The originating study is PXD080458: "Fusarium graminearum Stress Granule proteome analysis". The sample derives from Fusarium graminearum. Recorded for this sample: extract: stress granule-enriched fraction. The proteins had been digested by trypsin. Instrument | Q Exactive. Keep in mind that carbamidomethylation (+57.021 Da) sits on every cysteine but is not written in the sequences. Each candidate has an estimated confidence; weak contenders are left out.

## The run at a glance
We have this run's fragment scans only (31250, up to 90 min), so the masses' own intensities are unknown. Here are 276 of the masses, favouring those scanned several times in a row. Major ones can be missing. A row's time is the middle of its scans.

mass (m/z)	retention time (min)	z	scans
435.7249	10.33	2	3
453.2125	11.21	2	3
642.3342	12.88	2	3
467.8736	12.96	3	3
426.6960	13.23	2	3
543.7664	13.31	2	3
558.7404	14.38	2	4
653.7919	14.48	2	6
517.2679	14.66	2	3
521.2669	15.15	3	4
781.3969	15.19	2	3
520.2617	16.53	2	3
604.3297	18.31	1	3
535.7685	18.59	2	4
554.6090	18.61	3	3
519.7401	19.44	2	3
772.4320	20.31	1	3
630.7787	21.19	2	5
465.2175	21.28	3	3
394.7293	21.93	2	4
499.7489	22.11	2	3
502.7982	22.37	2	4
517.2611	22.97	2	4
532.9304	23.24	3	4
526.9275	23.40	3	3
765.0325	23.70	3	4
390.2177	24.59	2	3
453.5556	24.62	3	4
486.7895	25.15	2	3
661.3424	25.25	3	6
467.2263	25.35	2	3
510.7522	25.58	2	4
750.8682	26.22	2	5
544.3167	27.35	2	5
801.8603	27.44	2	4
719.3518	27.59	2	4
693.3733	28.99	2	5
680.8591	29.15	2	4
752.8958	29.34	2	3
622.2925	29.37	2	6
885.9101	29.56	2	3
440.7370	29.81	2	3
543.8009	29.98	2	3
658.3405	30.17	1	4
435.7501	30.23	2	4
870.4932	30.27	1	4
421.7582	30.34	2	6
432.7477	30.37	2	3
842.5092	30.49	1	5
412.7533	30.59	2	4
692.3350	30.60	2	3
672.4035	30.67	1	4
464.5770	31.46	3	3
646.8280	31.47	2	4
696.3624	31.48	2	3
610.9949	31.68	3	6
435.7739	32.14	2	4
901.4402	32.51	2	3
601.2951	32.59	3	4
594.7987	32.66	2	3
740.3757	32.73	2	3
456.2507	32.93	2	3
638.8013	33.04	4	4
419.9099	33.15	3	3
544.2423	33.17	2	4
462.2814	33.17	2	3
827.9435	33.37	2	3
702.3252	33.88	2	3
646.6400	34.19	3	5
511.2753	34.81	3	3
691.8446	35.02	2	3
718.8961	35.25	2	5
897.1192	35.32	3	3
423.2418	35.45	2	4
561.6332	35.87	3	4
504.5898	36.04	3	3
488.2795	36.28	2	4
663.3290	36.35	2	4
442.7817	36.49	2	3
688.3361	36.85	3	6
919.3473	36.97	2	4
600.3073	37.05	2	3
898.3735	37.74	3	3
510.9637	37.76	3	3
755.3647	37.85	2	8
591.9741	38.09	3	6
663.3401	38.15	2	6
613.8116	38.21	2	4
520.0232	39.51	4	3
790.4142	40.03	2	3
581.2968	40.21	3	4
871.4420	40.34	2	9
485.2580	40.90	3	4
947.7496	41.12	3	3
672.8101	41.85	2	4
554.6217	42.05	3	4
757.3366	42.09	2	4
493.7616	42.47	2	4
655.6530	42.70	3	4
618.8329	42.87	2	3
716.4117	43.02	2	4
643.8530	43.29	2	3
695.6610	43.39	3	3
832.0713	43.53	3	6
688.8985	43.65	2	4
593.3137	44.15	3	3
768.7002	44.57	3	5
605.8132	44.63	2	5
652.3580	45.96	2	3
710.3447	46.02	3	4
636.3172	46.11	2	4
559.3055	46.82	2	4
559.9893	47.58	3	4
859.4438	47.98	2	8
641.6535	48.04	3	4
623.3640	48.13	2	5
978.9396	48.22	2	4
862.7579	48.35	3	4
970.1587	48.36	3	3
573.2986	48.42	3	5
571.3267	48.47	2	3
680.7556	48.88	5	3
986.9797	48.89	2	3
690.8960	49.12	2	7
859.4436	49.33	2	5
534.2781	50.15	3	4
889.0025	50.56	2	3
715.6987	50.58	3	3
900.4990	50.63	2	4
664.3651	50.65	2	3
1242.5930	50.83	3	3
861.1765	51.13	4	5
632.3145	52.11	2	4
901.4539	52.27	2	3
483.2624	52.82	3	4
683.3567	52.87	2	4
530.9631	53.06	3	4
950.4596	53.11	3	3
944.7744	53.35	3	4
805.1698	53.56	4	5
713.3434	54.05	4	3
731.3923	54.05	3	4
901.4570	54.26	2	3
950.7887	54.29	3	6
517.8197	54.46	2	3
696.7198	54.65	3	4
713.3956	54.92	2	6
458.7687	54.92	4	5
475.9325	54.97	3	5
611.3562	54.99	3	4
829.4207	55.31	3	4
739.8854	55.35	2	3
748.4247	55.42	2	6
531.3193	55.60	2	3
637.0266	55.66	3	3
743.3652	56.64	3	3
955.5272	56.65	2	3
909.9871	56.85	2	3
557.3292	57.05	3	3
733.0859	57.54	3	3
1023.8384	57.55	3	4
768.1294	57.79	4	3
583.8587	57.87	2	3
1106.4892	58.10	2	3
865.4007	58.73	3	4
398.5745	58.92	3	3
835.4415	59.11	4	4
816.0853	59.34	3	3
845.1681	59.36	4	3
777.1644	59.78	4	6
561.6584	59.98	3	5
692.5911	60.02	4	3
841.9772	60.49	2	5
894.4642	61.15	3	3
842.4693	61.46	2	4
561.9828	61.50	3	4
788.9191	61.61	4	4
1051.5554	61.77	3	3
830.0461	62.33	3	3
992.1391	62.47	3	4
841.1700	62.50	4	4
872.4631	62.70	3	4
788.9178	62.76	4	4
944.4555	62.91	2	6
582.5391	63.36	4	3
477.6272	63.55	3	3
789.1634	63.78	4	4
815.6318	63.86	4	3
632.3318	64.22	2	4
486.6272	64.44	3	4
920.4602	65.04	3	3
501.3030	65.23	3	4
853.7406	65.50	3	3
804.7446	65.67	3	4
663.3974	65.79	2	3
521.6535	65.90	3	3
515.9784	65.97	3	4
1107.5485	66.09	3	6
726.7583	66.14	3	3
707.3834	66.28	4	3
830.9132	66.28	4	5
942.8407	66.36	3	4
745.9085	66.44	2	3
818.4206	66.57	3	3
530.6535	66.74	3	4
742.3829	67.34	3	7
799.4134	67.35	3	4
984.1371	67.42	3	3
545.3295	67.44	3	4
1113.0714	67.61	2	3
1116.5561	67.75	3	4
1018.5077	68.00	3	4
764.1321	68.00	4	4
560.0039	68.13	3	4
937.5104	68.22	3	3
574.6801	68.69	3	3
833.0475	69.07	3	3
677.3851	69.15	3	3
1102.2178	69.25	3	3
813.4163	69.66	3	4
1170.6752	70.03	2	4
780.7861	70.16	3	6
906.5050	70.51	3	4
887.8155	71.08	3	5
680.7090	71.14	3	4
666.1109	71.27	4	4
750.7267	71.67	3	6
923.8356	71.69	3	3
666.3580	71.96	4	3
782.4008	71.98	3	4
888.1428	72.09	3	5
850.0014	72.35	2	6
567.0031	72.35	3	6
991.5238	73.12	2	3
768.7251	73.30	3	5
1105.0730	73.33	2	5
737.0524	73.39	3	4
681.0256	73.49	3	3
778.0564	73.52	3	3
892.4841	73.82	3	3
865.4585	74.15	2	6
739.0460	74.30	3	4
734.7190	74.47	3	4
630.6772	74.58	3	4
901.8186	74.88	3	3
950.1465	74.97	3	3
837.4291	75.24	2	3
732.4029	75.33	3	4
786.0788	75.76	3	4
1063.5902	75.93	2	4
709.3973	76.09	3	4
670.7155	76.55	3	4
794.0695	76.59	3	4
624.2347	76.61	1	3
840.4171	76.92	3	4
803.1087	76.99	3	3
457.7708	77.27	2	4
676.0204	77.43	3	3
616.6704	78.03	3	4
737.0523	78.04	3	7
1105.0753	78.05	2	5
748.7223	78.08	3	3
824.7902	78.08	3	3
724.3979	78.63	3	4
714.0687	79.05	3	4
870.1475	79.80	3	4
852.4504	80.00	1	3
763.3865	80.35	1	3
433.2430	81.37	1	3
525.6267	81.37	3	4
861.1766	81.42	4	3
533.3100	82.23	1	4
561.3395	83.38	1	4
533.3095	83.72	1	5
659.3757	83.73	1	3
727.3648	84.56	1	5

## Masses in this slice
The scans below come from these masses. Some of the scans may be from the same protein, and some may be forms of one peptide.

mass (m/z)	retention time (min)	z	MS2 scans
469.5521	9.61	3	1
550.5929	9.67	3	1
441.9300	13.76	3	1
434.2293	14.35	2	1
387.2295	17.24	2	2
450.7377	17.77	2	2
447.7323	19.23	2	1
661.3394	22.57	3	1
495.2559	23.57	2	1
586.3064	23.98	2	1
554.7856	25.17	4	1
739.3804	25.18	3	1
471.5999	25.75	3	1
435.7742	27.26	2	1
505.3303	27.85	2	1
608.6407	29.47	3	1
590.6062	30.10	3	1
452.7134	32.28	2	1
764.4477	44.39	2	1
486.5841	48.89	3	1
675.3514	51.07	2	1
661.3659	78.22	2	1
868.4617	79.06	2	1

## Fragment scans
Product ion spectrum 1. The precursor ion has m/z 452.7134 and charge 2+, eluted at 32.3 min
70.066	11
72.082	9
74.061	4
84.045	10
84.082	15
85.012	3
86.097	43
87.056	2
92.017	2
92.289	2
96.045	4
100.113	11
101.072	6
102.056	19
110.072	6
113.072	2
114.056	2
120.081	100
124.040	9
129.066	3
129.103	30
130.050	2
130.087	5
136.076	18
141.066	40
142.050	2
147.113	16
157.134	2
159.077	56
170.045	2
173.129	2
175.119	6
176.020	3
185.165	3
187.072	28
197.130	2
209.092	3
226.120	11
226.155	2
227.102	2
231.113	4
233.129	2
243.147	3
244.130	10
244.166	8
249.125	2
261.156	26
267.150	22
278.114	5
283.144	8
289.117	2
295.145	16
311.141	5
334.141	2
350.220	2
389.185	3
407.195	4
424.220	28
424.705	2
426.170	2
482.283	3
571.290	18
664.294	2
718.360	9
Fragment ions: imm(F) at 120.081, a2 at 159.077, y1-H2O at 129.103, b2 at 187.072, y3 at 424.220, y2 at 261.156, internal FF-CO at 267.150, imm(E) at 102.056, imm(Y) at 136.076, y4 at 571.290, y1 at 147.113, internal FF at 295.145, imm(K-NH3) at 84.082, imm(E-H2O) at 84.045, y2-NH3 at 244.130, y5 at 718.360, internal FY-CO at 283.144, y1-NH3 at 130.087, internal YN at 278.114, internal FY at 311.141, y3-NH3 at 407.195, y2-H2O at 243.147, imm(N) at 87.056, b3 at 334.141
Candidate peptides:
1. GEFFYNK	firm, 99%

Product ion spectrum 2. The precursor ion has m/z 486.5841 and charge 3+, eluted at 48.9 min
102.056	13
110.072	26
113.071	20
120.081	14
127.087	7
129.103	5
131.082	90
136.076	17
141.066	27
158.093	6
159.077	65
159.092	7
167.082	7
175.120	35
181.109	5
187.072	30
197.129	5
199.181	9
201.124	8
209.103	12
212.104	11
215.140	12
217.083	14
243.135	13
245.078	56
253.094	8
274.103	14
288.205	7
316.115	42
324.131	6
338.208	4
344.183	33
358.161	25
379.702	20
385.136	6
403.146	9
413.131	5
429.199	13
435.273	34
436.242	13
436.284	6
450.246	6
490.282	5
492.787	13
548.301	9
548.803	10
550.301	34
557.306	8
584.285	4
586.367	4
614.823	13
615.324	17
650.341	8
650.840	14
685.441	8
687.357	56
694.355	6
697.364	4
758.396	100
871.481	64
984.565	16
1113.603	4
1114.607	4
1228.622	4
Fragment ions: y6 at 758.396, a2 at 131.082, b2 at 159.077, y7 at 871.481, internal DE at 245.078, y5 at 687.357, internal ADE at 316.115, y1 at 175.120, y4 at 550.301, y3 at 435.273, y5²⁺ at 344.183, internal AD at 187.072, b2-H2O at 141.066, imm(H) at 110.072, internal DEL at 358.161, y6²⁺ at 379.702, y10²⁺+i at 615.324, y8 at 984.565, internal SAD at 274.103, imm(F) at 120.081, internal DE-CO at 217.083, internal ADEL at 429.199, internal EL at 243.135, y10²⁺ at 614.823, y8²⁺ at 492.787, imm(E) at 102.056, y7²⁺ at 436.242, internal AH at 209.103, internal EL-CO at 215.140, b3-H2O at 212.104, y9-H2O²⁺+i at 548.803, y9-H2O²⁺ at 548.301, internal SADE at 403.146, y9²⁺ at 557.306, internal HD at 253.094, y11²⁺ at 650.341, y2 at 288.205, y1-NH3 at 158.093, internal AHD at 324.131, internal AH-CO at 181.109, y9+i at 1114.607, y9 at 1113.603
Candidate peptides:
1. ASADELLAHDFLR	firm, 99%

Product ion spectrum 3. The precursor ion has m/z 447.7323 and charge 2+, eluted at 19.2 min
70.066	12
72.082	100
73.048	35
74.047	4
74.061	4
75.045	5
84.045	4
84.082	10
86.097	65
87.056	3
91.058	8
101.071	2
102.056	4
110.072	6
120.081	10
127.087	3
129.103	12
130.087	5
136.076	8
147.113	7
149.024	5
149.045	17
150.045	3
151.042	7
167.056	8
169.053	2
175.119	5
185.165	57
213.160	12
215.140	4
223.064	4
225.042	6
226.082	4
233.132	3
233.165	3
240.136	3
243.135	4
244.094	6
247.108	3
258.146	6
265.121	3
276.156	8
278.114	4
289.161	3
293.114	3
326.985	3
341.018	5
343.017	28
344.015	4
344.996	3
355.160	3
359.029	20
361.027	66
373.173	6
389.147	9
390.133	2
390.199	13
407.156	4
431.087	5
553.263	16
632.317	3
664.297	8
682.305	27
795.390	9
Fragment ions: imm(V) at 72.082, imm(L/I) at 86.097, a2 at 185.165, y5 at 682.305, y4 at 553.263, y3 at 390.199, b2 at 213.160, y1-H2O at 129.103, imm(K-NH3) at 84.082, y6 at 795.390, internal EYN-H2O at 389.147, imm(Y) at 136.076, y5-H2O at 664.297, y2 at 276.156, y1 at 147.113, y2-H2O at 258.146, y3-NH3 at 373.173, internal NE at 244.094, y1-NH3 at 130.087, imm(E) at 102.056, imm(E-H2O) at 84.045, internal LE at 243.135, internal LE-CO at 215.140, internal NE-H2O at 226.082, internal EYN at 407.156, internal YN at 278.114, imm(N) at 87.056, internal EY at 293.114, internal EY-CO at 265.121
Candidate peptides:
1. VLEYNEK	firm, 99%

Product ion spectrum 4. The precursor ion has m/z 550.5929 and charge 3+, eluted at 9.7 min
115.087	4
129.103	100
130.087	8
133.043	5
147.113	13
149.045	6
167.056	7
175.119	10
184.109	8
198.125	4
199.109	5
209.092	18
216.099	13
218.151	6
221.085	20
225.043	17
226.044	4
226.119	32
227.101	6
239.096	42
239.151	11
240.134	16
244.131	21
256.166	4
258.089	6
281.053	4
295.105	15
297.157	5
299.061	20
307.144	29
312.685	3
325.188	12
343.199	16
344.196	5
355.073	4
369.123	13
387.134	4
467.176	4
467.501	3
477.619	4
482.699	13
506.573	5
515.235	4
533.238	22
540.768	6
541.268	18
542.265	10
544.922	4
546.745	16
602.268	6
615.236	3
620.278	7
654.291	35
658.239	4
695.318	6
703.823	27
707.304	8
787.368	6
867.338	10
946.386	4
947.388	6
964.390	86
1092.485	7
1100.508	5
Fragment ions: y1-H2O at 129.103, y8 at 964.390, y11²⁺ at 654.291, b2-H2O at 226.119, y2 at 307.144, y12²⁺ at 703.823, y4 at 533.238, b2 at 244.131, b5-NH3 at 541.268, b3 at 343.199, y9²⁺ at 546.745, internal PEC-H2O at 369.123, y1 at 147.113, internal SQ at 216.099, y8²⁺ at 482.699, b3-H2O at 325.188, y7 at 867.338, y6 at 707.304, y1-NH3 at 130.087, y9 at 1092.485, y5 at 620.278, y5-H2O at 602.268, b2-NH3 at 227.101, internal PC at 258.089, y12-NH3²⁺ at 695.318, b10-NH3 at 1100.508, imm(C(cam)) at 133.043, internal SQK at 344.196, internal PEC at 387.134, y4-H2O at 515.235, y8-H2O at 946.386, p-NH3³⁺ at 544.922
Candidate peptides:
1. DKVSQKPCSSPECK	firm, 99%

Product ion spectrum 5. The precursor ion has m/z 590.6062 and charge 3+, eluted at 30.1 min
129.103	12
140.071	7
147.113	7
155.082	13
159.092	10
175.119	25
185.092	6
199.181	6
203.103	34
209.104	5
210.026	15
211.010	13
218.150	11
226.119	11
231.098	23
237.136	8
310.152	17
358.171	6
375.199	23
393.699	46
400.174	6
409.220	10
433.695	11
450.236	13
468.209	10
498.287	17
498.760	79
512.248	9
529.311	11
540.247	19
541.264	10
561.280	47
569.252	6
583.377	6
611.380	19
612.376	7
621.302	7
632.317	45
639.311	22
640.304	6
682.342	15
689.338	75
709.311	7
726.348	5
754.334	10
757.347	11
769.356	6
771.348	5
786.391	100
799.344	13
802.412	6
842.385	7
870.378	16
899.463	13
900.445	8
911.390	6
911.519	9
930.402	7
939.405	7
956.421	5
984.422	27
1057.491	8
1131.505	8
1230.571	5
Fragment ions: y7 at 786.391, y6 at 689.338, y4 at 561.280, y7²⁺ at 393.699, y5 at 632.317, a2 at 203.103, b9 at 984.422, y1 at 175.119, b2 at 231.098, y3 at 375.199, b6 at 639.311, b5 at 540.247, internal TAH at 310.152, b8 at 870.378, internal PG at 155.082, b7 at 799.344, internal PGA at 226.119, imm(W) at 159.092, internal TAHV at 409.220, a5 at 512.248, y10 at 1131.505, internal HV at 237.136, b6-H2O at 621.302, a8 at 842.385, y3-NH3 at 358.171, b7²⁺ at 400.174, a9 at 956.421, internal AH at 209.104, a7 at 771.348, y11 at 1230.571
Candidate peptides:
1. TETAHVCANPGAWAER	firm, 99%

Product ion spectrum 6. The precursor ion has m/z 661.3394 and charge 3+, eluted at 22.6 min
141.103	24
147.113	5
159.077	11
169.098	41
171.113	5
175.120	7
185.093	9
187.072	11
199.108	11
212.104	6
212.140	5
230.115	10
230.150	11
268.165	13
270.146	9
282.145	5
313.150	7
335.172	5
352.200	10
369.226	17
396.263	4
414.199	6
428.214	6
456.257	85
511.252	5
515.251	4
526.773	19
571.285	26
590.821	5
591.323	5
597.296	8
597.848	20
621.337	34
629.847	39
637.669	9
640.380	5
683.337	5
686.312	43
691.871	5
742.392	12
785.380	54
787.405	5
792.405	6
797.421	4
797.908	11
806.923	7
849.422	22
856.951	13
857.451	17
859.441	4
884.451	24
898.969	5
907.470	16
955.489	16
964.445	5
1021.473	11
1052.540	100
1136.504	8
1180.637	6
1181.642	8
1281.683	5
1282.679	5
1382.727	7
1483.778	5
Fragment ions: y10 at 1052.540, y4 at 456.257, y7 at 785.380, y6 at 686.312, b2 at 169.098, y5 at 571.285, a2 at 141.103, y8 at 884.451, y10²⁺ at 526.773, y16²⁺+i at 857.451, y3 at 369.226, y9 at 955.489, y17²⁺ at 907.470, y16²⁺ at 856.951, internal PAV at 268.165, y14²⁺ at 742.392, internal PT at 199.108, internal TK at 230.150, y15-NH3²⁺ at 797.908, internal TQ at 230.115, y3-NH3 at 352.200, b3 at 270.146, y18³⁺ at 637.669, internal SP at 185.093, y1 at 175.120, y13 at 1382.727, internal PTTQ at 428.214, y11 at 1180.637, internal TQ-H2O at 212.104, y12+i at 1282.679, internal AV at 171.113, internal TK-H2O at 212.140, y11²⁺+i at 591.323, internal SPP at 282.145, y11²⁺ at 590.821, y13²⁺ at 691.871, b7-H2O at 683.337, y14 at 1483.778, y12 at 1281.683, internal KPAV at 396.263, y15-H2O²⁺ at 797.421
Candidate peptides:
1. APTTQTTTKPAVVDDSPPR	good, 90%

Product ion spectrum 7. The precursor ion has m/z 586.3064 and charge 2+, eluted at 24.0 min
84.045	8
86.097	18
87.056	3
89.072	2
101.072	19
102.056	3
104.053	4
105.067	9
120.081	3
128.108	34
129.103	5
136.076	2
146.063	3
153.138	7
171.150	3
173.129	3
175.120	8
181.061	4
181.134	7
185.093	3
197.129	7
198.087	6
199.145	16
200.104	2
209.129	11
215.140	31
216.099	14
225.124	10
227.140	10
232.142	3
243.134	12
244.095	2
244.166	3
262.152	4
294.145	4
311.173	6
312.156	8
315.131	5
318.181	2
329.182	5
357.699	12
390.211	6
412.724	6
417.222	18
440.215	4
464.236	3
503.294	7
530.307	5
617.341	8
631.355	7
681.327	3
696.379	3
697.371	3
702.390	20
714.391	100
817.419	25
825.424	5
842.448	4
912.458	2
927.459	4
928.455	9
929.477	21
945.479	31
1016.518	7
Fragment ions: y7 at 714.391, a2 at 215.140, y9 at 929.477, imm(Q) at 101.072, imm(L/I) at 86.097, y4 at 417.222, internal SQ at 216.099, b2 at 243.134, y7²⁺ at 357.699, b2-H2O at 225.124, y1 at 175.120, b3-H2O at 312.156, imm(E-H2O) at 84.045, y6 at 617.341, internal LSQ-H2O at 311.173, internal SQ-H2O at 198.087, y8-H2O²⁺ at 412.724, y5 at 530.307, internal LSQ at 329.182, y8-NH3 at 825.424, y8 at 842.448, b4-H2O at 440.215, y7-NH3 at 697.371, y2 at 232.142, internal PS at 185.093, a1 at 102.056, y7-H2O at 696.379, y9-NH3 at 912.458
Candidate peptides:
1. ELSQPSIGQGR	firm, 99%

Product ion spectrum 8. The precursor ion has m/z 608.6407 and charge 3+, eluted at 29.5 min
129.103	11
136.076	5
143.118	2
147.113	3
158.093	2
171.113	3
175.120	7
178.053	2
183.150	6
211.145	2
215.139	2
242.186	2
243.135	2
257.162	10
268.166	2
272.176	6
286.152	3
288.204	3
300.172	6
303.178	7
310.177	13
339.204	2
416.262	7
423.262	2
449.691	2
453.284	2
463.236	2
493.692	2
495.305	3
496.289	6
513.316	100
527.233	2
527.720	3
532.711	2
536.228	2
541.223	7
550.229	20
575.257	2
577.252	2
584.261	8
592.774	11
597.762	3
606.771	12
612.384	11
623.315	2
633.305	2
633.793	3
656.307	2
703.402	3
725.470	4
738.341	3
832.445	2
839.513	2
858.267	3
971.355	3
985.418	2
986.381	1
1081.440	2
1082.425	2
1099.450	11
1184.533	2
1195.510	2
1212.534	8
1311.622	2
Fragment ions: y5 at 513.316, b9²⁺ at 550.229, b10²⁺ at 606.771, y6 at 612.384, b9 at 1099.450, y5²⁺ at 257.162, b10 at 1212.534, y3 at 303.178, y1 at 175.120, b9-H2O²⁺ at 541.223, y4 at 416.262, y5-NH3 at 496.289, internal PI-CO at 183.150, y7 at 725.470, b6 at 738.341, b10-H2O²⁺ at 597.762, y3-NH3 at 286.152, internal IG at 171.113, internal IG-CO at 143.118, b9-NH3 at 1082.425, b5 at 623.315, a10 at 1184.533, b10-NH3 at 1195.510, internal PI at 211.145, b9-H2O at 1081.440, y1-NH3 at 158.093, b2 at 242.186, b11²⁺ at 656.307, internal PIG at 268.166, internal PIGA at 339.204, b7²⁺ at 449.691, y8 at 839.513
Candidate peptides:
1. LKEDHDCSNLVPIGAR	firm, 98%

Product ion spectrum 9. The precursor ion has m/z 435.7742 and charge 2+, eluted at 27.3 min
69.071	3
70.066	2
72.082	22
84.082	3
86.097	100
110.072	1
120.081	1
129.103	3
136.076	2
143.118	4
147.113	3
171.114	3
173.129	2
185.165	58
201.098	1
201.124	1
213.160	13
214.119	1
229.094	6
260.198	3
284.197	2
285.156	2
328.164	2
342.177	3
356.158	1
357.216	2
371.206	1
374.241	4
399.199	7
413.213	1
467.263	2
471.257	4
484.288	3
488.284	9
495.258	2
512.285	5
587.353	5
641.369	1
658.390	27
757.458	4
Fragment ions: imm(L/I) at 86.097, a2 at 185.165, y6 at 658.390, imm(V) at 72.082, b2 at 213.160, y4 at 488.284, internal AVNN at 399.199, internal NN at 229.094, y5 at 587.353, y7 at 757.458, y4-NH3 at 471.257, y3 at 374.241, internal VA-CO at 143.118, internal VA at 171.114, imm(K-NH3) at 84.082, internal NNL at 342.177, y1-H2O at 129.103, y2 at 260.198, y1 at 147.113, internal AVN at 285.156, internal VNN at 328.164, y3-NH3 at 357.216, b3 at 284.197, y6-NH3 at 641.369, internal VN at 214.119, internal NN-CO at 201.098
Candidate peptides:
1. IVAVNNLK	firm, 99%

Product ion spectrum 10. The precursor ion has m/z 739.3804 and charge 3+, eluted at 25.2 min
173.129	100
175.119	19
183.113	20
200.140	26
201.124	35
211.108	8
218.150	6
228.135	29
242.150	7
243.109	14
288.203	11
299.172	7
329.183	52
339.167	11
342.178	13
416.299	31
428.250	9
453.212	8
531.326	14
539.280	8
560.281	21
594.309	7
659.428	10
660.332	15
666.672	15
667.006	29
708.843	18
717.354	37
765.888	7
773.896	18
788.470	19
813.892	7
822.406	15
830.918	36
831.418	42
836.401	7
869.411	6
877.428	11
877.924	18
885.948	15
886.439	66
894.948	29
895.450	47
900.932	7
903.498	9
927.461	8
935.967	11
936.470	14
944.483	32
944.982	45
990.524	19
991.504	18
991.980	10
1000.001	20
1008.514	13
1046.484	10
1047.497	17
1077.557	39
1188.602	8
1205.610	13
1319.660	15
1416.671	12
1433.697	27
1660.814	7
Fragment ions: a2 at 173.129, y15-NH3²⁺ at 886.439, b3 at 329.183, y15²⁺+i at 895.450, y16²⁺+i at 944.982, y14²⁺+i at 831.418, y9 at 1077.557, y12²⁺ at 717.354, y14²⁺ at 830.918, b2 at 201.124, y16²⁺ at 944.483, y3 at 416.299, internal QV at 228.135, y15²⁺ at 894.948, y12 at 1433.697, y3-NH3²⁺ at 200.140, b2-H2O at 183.113, y17-NH3²⁺ at 1000.001, y8 at 990.524, y6 at 788.470, y1 at 175.119, y13²⁺ at 773.896, y12-NH3²⁺ at 708.843, y15-H2O²⁺ at 885.948, y11²⁺ at 660.332, y11 at 1319.660, y14-NH3²⁺ at 822.406, y4 at 531.326, y16-NH3²⁺+i at 936.470, internal QN at 243.109, y10 at 1205.610, y17²⁺ at 1008.514, internal VQN at 342.178, y12-NH3 at 1416.671, y2 at 288.203, y16-NH3²⁺ at 935.967, y5 at 659.428, b4 at 428.250, y7 at 903.498, y9²⁺ at 539.280, b16²⁺ at 900.932, internal LQ at 242.150, y10-H2O²⁺ at 594.309
Candidate peptides:
1. SLQVQNINNQSSDEKDKLR	firm, 99%

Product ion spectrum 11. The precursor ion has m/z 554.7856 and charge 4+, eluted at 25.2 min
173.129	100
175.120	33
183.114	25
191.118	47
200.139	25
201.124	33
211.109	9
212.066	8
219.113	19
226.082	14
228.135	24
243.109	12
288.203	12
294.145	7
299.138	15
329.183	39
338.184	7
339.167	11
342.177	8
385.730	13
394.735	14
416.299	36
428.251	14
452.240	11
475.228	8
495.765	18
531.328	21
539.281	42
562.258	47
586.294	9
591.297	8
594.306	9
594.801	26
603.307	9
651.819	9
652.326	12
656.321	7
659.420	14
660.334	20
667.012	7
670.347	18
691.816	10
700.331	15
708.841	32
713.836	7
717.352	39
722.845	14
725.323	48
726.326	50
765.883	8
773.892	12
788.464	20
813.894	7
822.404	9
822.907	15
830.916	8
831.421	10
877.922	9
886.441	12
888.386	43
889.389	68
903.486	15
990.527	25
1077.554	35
The same neutral mass as scan 10, at another charge and at about the same time. Shared peaks include that scan's y7, y8, y9, y9²⁺, y11²⁺, y12²⁺, y13²⁺ and y14²⁺.
Fragment ions: a2 at 173.129, y9²⁺ at 539.281, y12²⁺ at 717.352, b3 at 329.183, y3 at 416.299, y9 at 1077.554, b2 at 201.124, y1 at 175.120, y12-NH3²⁺ at 708.841, y10-NH3²⁺ at 594.801, b2-H2O at 183.114, y3-NH3²⁺ at 200.139, y8 at 990.527, internal QV at 228.135, y4 at 531.328, y6 at 788.464, y11²⁺ at 660.334, b6 at 670.347, y8²⁺ at 495.765, y7 at 903.486, y14-NH3²⁺+i at 822.907, y5 at 659.420, b4 at 428.251, y6²⁺ at 394.735, y6-H2O²⁺ at 385.730, internal QN at 243.109, y11-NH3²⁺+i at 652.326, y15-NH3²⁺ at 886.441, y2 at 288.203, y13²⁺ at 773.892, y14²⁺+i at 831.421, y10²⁺ at 603.307, y14-NH3²⁺ at 822.404, y10-H2O²⁺ at 594.306, y11-NH3²⁺ at 651.819, y14²⁺ at 830.916, internal VQN at 342.177
Candidate peptides:
1. SLQVQNINNQSSDEKDKLR	firm, 99%
Another precursor seems to contribute: AFYYSNGER, charge 2, m/z 553.75; its peaks: b2 at 219.113, y4 at 475.228, y5 at 562.258, y6 at 725.323, y7 at 888.386

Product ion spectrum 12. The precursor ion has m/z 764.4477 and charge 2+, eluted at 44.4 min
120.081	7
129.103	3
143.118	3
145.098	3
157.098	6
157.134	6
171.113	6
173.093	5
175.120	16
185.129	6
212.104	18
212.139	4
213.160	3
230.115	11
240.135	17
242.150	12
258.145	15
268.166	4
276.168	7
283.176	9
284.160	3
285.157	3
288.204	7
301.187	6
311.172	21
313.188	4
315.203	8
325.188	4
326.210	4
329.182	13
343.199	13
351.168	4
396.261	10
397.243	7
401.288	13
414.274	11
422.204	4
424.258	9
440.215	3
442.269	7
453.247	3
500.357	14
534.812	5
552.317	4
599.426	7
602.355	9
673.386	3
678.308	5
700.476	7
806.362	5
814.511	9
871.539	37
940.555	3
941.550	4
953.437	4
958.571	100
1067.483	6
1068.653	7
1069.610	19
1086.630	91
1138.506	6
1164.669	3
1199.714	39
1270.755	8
Fragment ions: y9 at 958.571, y10 at 1086.630, y11 at 1199.714, y8 at 871.539, b4-H2O at 311.172, y10-NH3 at 1069.610, internal GTA-H2O at 212.104, b3-H2O at 240.135, y1 at 175.120, b3 at 258.145, y4 at 500.357, y3 at 401.288, internal GTAL at 343.199, b4 at 329.182, internal LQ at 242.150, a5 at 414.274, internal GTA at 230.115, b5-H2O at 424.258, y7 at 814.511, y12 at 1270.755, y2 at 288.204, b5 at 442.269, y5 at 599.426, y6 at 700.476, internal AL-CO at 157.134, internal AL at 185.129, a4 at 301.187, b2 at 157.098, y10-H2O²⁺ at 534.812, internal TA at 173.093, y9-NH3 at 941.550, internal ALQ at 313.188, b6-H2O at 552.317, a2 at 129.103, internal VL at 213.160, y9-H2O at 940.555, internal TA-CO at 145.098
Candidate peptides:
1. VGTALQSGNTVVLLR	firm, 99%

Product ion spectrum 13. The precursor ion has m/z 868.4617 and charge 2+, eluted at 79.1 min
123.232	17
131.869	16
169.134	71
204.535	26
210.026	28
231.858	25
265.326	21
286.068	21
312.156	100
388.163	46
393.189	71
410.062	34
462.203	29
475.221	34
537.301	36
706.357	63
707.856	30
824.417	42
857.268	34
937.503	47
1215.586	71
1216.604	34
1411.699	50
Fragment ions: no assignments
Candidate peptides: no peptide assigned

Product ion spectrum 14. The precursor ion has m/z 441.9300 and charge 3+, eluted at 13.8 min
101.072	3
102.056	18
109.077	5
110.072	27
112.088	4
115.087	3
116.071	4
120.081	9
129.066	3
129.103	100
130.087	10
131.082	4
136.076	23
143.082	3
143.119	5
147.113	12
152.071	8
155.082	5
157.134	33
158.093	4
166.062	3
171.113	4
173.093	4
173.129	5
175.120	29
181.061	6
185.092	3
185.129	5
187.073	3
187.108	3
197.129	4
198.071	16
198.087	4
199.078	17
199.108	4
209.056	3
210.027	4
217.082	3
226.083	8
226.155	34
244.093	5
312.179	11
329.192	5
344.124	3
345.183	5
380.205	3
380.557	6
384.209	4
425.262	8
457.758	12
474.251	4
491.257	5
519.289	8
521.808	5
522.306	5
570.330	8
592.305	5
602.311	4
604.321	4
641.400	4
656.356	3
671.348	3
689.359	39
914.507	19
Fragment ions: y7 at 689.359, a2 at 157.134, y1 at 175.120, y9 at 914.507, y9²⁺ at 457.758, y11²⁺ at 570.330, y11³⁺ at 380.557, y7²⁺ at 345.183, b2 at 185.129, y10²⁺+i at 522.306, y6 at 592.305, y10²⁺ at 521.808, y5 at 491.257, imm(R-NH3) at 112.088, y1-NH3 at 158.093, b4-NH3²⁺ at 197.129, y7-H2O at 671.348
Candidate peptides:
1. ALPKPKPTSASAR	firm, 99%

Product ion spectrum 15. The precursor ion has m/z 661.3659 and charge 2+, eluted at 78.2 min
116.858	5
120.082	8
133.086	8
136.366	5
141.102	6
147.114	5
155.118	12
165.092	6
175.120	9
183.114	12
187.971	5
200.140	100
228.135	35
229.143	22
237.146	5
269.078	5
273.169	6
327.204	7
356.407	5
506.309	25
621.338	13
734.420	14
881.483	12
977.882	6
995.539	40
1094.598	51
Fragment ions: a2 at 200.140, y9 at 1094.598, y8 at 995.539, b2 at 228.135, y4 at 506.309, y6 at 734.420, y5 at 621.338, y7 at 881.483, y1 at 175.120, imm(F) at 120.082, b3 at 327.204
Candidate peptides:
1. NIVNFLDAFLR	firm, 99%

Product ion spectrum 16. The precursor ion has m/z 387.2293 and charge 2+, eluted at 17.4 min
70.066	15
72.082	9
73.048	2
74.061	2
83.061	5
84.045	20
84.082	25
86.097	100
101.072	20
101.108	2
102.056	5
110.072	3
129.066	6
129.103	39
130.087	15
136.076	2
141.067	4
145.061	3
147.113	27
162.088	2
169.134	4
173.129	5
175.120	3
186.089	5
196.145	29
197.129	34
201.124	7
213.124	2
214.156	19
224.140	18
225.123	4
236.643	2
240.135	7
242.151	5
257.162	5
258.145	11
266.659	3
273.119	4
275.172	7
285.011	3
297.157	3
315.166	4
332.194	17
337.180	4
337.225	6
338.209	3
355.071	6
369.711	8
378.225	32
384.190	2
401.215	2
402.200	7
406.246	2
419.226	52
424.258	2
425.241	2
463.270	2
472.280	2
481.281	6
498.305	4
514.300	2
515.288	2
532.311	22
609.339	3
Fragment ions: imm(L/I) at 86.097, y4 at 419.226, y1-H2O at 129.103, p-H2O²⁺ at 378.225, y1 at 147.113, imm(K-NH3) at 84.082, y5 at 532.311, imm(Q-NH3) at 84.045, a1 at 101.072, a2 at 214.156, b2-H2O at 224.140, y3 at 332.194, y1-NH3 at 130.087, y2-NH3 at 258.145, internal LS at 201.124, y4-NH3 at 402.200, y2 at 275.172, b3-H2O at 337.225, b5-H2O at 481.281, b2 at 242.151, y2-H2O at 257.162, internal GQ at 186.089, internal LS-CO at 173.129, y3-NH3 at 315.166, internal SGQ at 273.119, b2-NH3 at 225.123, y5²⁺ at 266.659, internal SG at 145.061, b3-NH3 at 338.209, b6-H2O at 609.339, y5-NH3 at 515.288, y5-H2O at 514.300, imm(K) at 101.108, b4-H2O at 424.258, y4-H2O at 401.215, b4-NH3 at 425.241
Candidate peptides:
1. QLLSGQK	firm, 99%

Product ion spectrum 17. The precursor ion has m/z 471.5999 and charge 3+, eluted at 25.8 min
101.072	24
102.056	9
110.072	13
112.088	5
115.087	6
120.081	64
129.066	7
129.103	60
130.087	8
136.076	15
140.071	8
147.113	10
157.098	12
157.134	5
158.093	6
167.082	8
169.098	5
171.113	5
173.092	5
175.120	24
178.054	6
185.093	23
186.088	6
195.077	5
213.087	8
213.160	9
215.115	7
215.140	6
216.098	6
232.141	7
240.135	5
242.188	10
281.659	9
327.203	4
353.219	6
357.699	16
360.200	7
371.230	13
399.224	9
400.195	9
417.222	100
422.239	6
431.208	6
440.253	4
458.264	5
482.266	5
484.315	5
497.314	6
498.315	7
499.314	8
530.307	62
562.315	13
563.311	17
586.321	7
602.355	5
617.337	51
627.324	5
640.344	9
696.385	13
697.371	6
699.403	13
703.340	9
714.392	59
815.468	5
Against scan 7, this peptide measures about 241.18 Da heavier. The peaks in common include scan 7's y1, y2, y4, y5, y6, y7 and y7²⁺. Moved by the same mass: that scan's b2 to 484.315 (b4 here).
Fragment ions: y4 at 417.222, y5 at 530.307, y7 at 714.392, y6 at 617.337, y1 at 175.120, imm(Q) at 101.072, internal PS at 185.093, y7²⁺ at 357.699, b6 at 699.403, b3 at 371.230, y7-H2O at 696.385, internal PS-CO at 157.098, b2 at 242.188, imm(E) at 102.056, y4-NH3 at 400.195, internal PS-H2O at 167.082, y3 at 360.200, y2-NH3 at 215.115, y2 at 232.141, internal SQ at 216.098, b3-H2O at 353.219, internal GQ at 186.088, y7-NH3 at 697.371, y1-NH3 at 158.093, internal KELS at 458.264, imm(R-NH3) at 112.088, internal IG at 171.113, b4 at 484.315
Candidate peptides:
1. LKELSQPSIGQGR	firm, 99%

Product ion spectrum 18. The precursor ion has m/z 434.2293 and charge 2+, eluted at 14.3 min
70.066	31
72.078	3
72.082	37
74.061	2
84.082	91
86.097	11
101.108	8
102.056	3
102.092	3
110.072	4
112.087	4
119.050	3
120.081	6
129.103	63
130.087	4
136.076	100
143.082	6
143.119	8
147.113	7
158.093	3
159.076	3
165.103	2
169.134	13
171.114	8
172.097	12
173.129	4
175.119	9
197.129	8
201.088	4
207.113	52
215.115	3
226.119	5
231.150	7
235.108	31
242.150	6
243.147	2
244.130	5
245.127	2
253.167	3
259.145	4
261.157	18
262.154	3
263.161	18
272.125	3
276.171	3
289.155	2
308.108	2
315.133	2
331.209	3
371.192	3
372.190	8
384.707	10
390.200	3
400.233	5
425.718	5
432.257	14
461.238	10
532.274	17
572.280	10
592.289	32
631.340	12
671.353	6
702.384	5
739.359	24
Fragment ions: imm(K-NH3) at 84.082, imm(V) at 72.082, y5 at 592.289, y6 at 739.359, y4 at 432.257, y1 at 175.119, a1 at 101.108, imm(F) at 120.081, p-NH3²⁺ at 425.718, b2-NH3 at 259.145, imm(R-NH3) at 112.087, y2-NH3 at 215.115, y3 at 331.209, y1-NH3 at 158.093, b2 at 276.171, imm(T) at 74.061
Candidate peptides:
1. KFCTVGR	firm, 99%

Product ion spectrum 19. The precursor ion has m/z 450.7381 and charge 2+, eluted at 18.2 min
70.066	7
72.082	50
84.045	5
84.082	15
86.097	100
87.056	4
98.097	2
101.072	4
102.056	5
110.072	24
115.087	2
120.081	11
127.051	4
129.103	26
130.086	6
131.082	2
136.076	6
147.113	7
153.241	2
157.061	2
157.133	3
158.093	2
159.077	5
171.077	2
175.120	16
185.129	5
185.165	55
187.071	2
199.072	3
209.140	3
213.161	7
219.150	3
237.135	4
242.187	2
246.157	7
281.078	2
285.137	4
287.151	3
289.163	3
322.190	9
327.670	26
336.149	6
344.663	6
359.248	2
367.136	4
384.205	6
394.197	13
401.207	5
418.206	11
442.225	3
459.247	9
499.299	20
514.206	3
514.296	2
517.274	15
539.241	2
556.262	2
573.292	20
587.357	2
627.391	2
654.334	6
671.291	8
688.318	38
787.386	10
Fragment ions: imm(V) at 72.082, y6²⁺ at 327.670, imm(H) at 110.072, y1 at 175.120, y5 at 517.274, imm(F) at 120.081, y4 at 418.206, b3 at 384.205, y6 at 654.334, imm(E) at 102.056, y7²⁺ at 401.207, imm(E-H2O) at 84.045, y3 at 289.163, a2 at 219.150, p-NH3²⁺ at 442.225, y1-NH3 at 158.093
Candidate peptides:
1. VFHVEGGR	firm, 99%

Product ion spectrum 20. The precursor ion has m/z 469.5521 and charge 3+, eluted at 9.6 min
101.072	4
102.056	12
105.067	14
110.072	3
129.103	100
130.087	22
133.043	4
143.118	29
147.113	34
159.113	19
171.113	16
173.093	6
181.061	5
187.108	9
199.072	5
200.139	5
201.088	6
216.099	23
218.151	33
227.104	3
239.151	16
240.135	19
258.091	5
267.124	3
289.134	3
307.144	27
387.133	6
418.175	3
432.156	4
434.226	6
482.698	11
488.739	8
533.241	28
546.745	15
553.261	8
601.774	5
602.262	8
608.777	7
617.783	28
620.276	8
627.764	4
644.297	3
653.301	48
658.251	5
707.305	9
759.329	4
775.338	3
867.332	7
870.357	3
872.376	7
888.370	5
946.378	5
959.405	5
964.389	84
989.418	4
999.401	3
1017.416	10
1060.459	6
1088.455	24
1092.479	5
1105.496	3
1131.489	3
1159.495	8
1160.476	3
Compared with scan 4, this peptide measures about 243.12 Da lighter. Shared peaks include scan 4's y4, y5, y6, y7, y8, y8²⁺, y9 and y9²⁺.
Fragment ions: y1-H2O at 129.103, y8 at 964.389, y1 at 147.113, y4 at 533.241, y2 at 307.144, y1-NH3 at 130.087, a2 at 159.113, y9²⁺ at 546.745, imm(E) at 102.056, y8²⁺ at 482.698, y6 at 707.305, b2 at 187.108, y5-H2O at 602.262, y5 at 620.276, y7 at 867.332, internal PEC at 387.133, y10-H2O²⁺ at 601.774, y9 at 1092.479, y8-H2O at 946.378, internal PCSSPE at 658.251, internal PCSS at 432.156, imm(C(cam)) at 133.043, imm(Q) at 101.072, y2-H2O at 289.134, y4²⁺ at 267.124, y3-H2O at 418.175
Candidate peptides:
1. VSQKPCSSPECK	firm, 99%

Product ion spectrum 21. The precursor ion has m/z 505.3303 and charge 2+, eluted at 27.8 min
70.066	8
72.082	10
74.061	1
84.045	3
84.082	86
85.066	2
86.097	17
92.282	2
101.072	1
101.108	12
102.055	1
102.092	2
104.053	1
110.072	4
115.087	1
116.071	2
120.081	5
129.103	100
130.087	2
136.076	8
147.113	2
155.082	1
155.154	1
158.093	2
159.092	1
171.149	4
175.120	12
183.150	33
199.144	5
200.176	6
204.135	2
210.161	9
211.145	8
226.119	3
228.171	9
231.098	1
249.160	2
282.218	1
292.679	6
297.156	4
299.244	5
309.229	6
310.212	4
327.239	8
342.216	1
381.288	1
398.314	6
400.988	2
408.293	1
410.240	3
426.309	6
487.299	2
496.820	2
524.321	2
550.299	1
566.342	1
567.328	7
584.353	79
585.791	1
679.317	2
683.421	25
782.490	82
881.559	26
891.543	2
Fragment ions: imm(K-NH3) at 84.082, y7 at 782.490, y5 at 584.353, y8 at 881.559, y6 at 683.421, imm(L/I) at 86.097, a1 at 101.108, y1 at 175.120, imm(V) at 72.082, b2 at 228.171, b2-H2O at 210.161, b3 at 327.239, imm(P) at 70.066, b2-NH3 at 211.145, y5-NH3 at 567.328, a4 at 398.314, a2 at 200.176, b4 at 426.309, y5²⁺ at 292.679, b3-H2O at 309.229, a3 at 299.244, internal VV at 199.144, b3-NH3 at 310.212, internal VV-CO at 171.149, internal PQA at 297.156, internal PQAL at 410.240, internal PQ at 226.119, imm(Q-NH3) at 84.045, p-NH3²⁺ at 496.820, y4 at 487.299, y1-NH3 at 158.093, imm(Q) at 101.072, b4-H2O at 408.293, y6²⁺ at 342.216
Candidate peptides:
1. KVVVPQALR	firm, 99%

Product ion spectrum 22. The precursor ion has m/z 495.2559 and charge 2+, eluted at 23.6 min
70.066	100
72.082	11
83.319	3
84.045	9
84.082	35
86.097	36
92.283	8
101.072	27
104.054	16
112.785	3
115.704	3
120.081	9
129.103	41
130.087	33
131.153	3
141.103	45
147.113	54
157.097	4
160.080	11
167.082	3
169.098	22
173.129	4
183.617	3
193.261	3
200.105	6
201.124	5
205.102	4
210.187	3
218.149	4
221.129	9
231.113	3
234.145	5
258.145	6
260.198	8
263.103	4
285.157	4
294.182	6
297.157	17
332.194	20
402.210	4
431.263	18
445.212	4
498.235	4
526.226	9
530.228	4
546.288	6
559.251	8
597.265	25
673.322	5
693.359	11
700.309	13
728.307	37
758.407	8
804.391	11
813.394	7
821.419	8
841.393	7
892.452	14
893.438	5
Fragment ions: imm(P) at 70.066, y1 at 147.113, a2 at 141.103, y1-H2O at 129.103, imm(K-NH3) at 84.082, y1-NH3 at 130.087, imm(Q) at 101.072, b2 at 169.098, y3 at 332.194, y4 at 431.263, b3 at 297.157, y8 at 892.452, imm(V) at 72.082, y7-NH3 at 804.391, y6 at 693.359, imm(Q-NH3) at 84.045, imm(F) at 120.081, y7 at 821.419, b5 at 559.251, internal AQ at 200.105, y5 at 546.288, y2-NH3 at 258.145, y7-H2O²⁺ at 402.210, internal VGQ at 285.157, internal VG at 157.097, internal FD at 263.103
Candidate peptides:
1. PAQFDVGQK	firm, 99%

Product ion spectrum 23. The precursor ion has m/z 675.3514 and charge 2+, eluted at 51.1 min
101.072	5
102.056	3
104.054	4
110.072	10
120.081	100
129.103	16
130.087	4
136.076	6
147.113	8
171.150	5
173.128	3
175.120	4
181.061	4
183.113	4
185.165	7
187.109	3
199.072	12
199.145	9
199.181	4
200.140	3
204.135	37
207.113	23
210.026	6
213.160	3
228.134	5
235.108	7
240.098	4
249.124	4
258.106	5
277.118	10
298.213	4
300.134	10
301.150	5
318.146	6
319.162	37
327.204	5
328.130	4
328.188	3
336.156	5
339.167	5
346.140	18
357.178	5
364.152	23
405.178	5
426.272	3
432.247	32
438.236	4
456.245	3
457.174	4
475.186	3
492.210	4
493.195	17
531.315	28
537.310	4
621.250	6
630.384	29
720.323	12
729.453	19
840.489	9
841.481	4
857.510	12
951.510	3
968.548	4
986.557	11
Fragment ions: imm(F) at 120.081, y2 at 204.135, y3 at 319.162, y4 at 432.247, y6 at 630.384, y5 at 531.315, internal SF-CO at 207.113, b3 at 364.152, y7 at 729.453, b3-H2O at 346.140, b4 at 493.195, y1-H2O at 129.103, b6 at 720.323, b2-H2O at 199.072, y8 at 857.510, y9 at 986.557, internal FE at 277.118, internal VV at 199.145, y8-NH3 at 840.489, y1 at 147.113, internal VI-CO at 185.165, internal SF at 235.108, b5 at 621.250, internal QVV at 327.204, a3 at 336.156, internal EQV-H2O at 339.167, internal VV-CO at 171.150, internal EQV at 357.178, y3-H2O at 301.150, imm(Q) at 101.072, internal QV at 228.134, internal FEQ at 405.178, internal VVV at 298.213, internal FE-CO at 249.124, y1-NH3 at 130.087, y9-H2O at 968.548, internal SFEQ at 492.210, internal QV-CO at 200.140, internal EQVV at 456.245, internal VI at 213.160, a1 at 102.056, y2-NH3 at 187.109, internal VID at 328.188, internal QVVV at 426.272, b4-H2O at 475.186
Candidate peptides:
1. [+42.0106]-SSFEQVVVIDGK	firm, 99%

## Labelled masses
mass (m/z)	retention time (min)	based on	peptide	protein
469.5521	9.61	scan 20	VSQKPCSSPECK	Uncharacterized protein (A0A2H3HLB9)
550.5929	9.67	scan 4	DKVSQKPCSSPECK	Uncharacterized protein (A0A2H3HLB9)
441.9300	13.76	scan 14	ALPKPKPTSASAR	Uncharacterized protein (A0A2H3HLB9)
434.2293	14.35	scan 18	KFCTVGR	Uncharacterized protein (A0A2H3HBK5)
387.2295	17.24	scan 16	QLLSGQK	Uncharacterized protein (A0A2H3HBK5)
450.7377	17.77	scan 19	VFHVEGGR	Uncharacterized protein (A0A2H3HLB9)
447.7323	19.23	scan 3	VLEYNEK	Uncharacterized protein (A0A2H3HLB9)
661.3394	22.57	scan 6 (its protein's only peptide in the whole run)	APTTQTTTKPAVVDDSPPR	Uncharacterized protein (A0A2H3FKV6) (rests on one peptide)
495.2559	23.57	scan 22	PAQFDVGQK	Uncharacterized protein (A0A2H3HLB9)
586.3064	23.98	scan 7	ELSQPSIGQGR	Uncharacterized protein (A0A2H3HLB9)
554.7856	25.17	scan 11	SLQVQNINNQSSDEKDKLR	Uncharacterized protein (A0A2H3HLB9)
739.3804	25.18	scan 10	SLQVQNINNQSSDEKDKLR	Uncharacterized protein (A0A2H3HLB9)
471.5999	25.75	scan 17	LKELSQPSIGQGR	Uncharacterized protein (A0A2H3HLB9)
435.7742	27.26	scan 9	IVAVNNLK	Uncharacterized protein (A0A2H3HLB9)
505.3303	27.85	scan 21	KVVVPQALR	Uncharacterized protein (A0A2H3HBK5)
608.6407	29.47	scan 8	LKEDHDCSNLVPIGAR	Uncharacterized protein (A0A2H3HLB9)
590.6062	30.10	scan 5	TETAHVCANPGAWAER	Uncharacterized protein (A0A2H3HLB9)
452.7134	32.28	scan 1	GEFFYNK	Uncharacterized protein (A0A2H3HLB9)
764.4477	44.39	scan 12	VGTALQSGNTVVLLR	Uncharacterized protein (A0A2H3HLB9)
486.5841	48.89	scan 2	ASADELLAHDFLR	non-specific serine/threonine protein kinase (A0A679NA85)
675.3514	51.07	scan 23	[+42.0106]-SSFEQVVVIDGK	Uncharacterized protein (A0A2H3HBK5)
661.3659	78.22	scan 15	NIVNFLDAFLR	non-specific serine/threonine protein kinase (A0A679NA85)
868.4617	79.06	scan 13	unlabelled	-

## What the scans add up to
- Scans 1, 3, 4, 5, 7, 8, 9, 10, 11, 12, 14, 17, 19, 20 and 22: 14 peptides of Uncharacterized protein (FUG_LOCUS337082, A0A2H3HLB9, Gibberella zeae). These scans cover residues 58-73, 76-88, 92-105, 131-155, 177-197, 230-236 and 250-298 of its 310 residues.
- Scans 2 and 15: 2 peptides of non-specific serine/threonine protein kinase (FUG_LOCUS245029, A0A679NA85, Gibberella zeae). These scans cover residues 633-643 and 820-832 of its 851 residues.
- Scans 16, 18, 21 and 23: 4 peptides of Uncharacterized protein (FUG_LOCUS511773, A0A2H3HBK5, Gibberella zeae). These scans cover residues 2-13, 27-33, 119-127 and 136-142 of its 202 residues.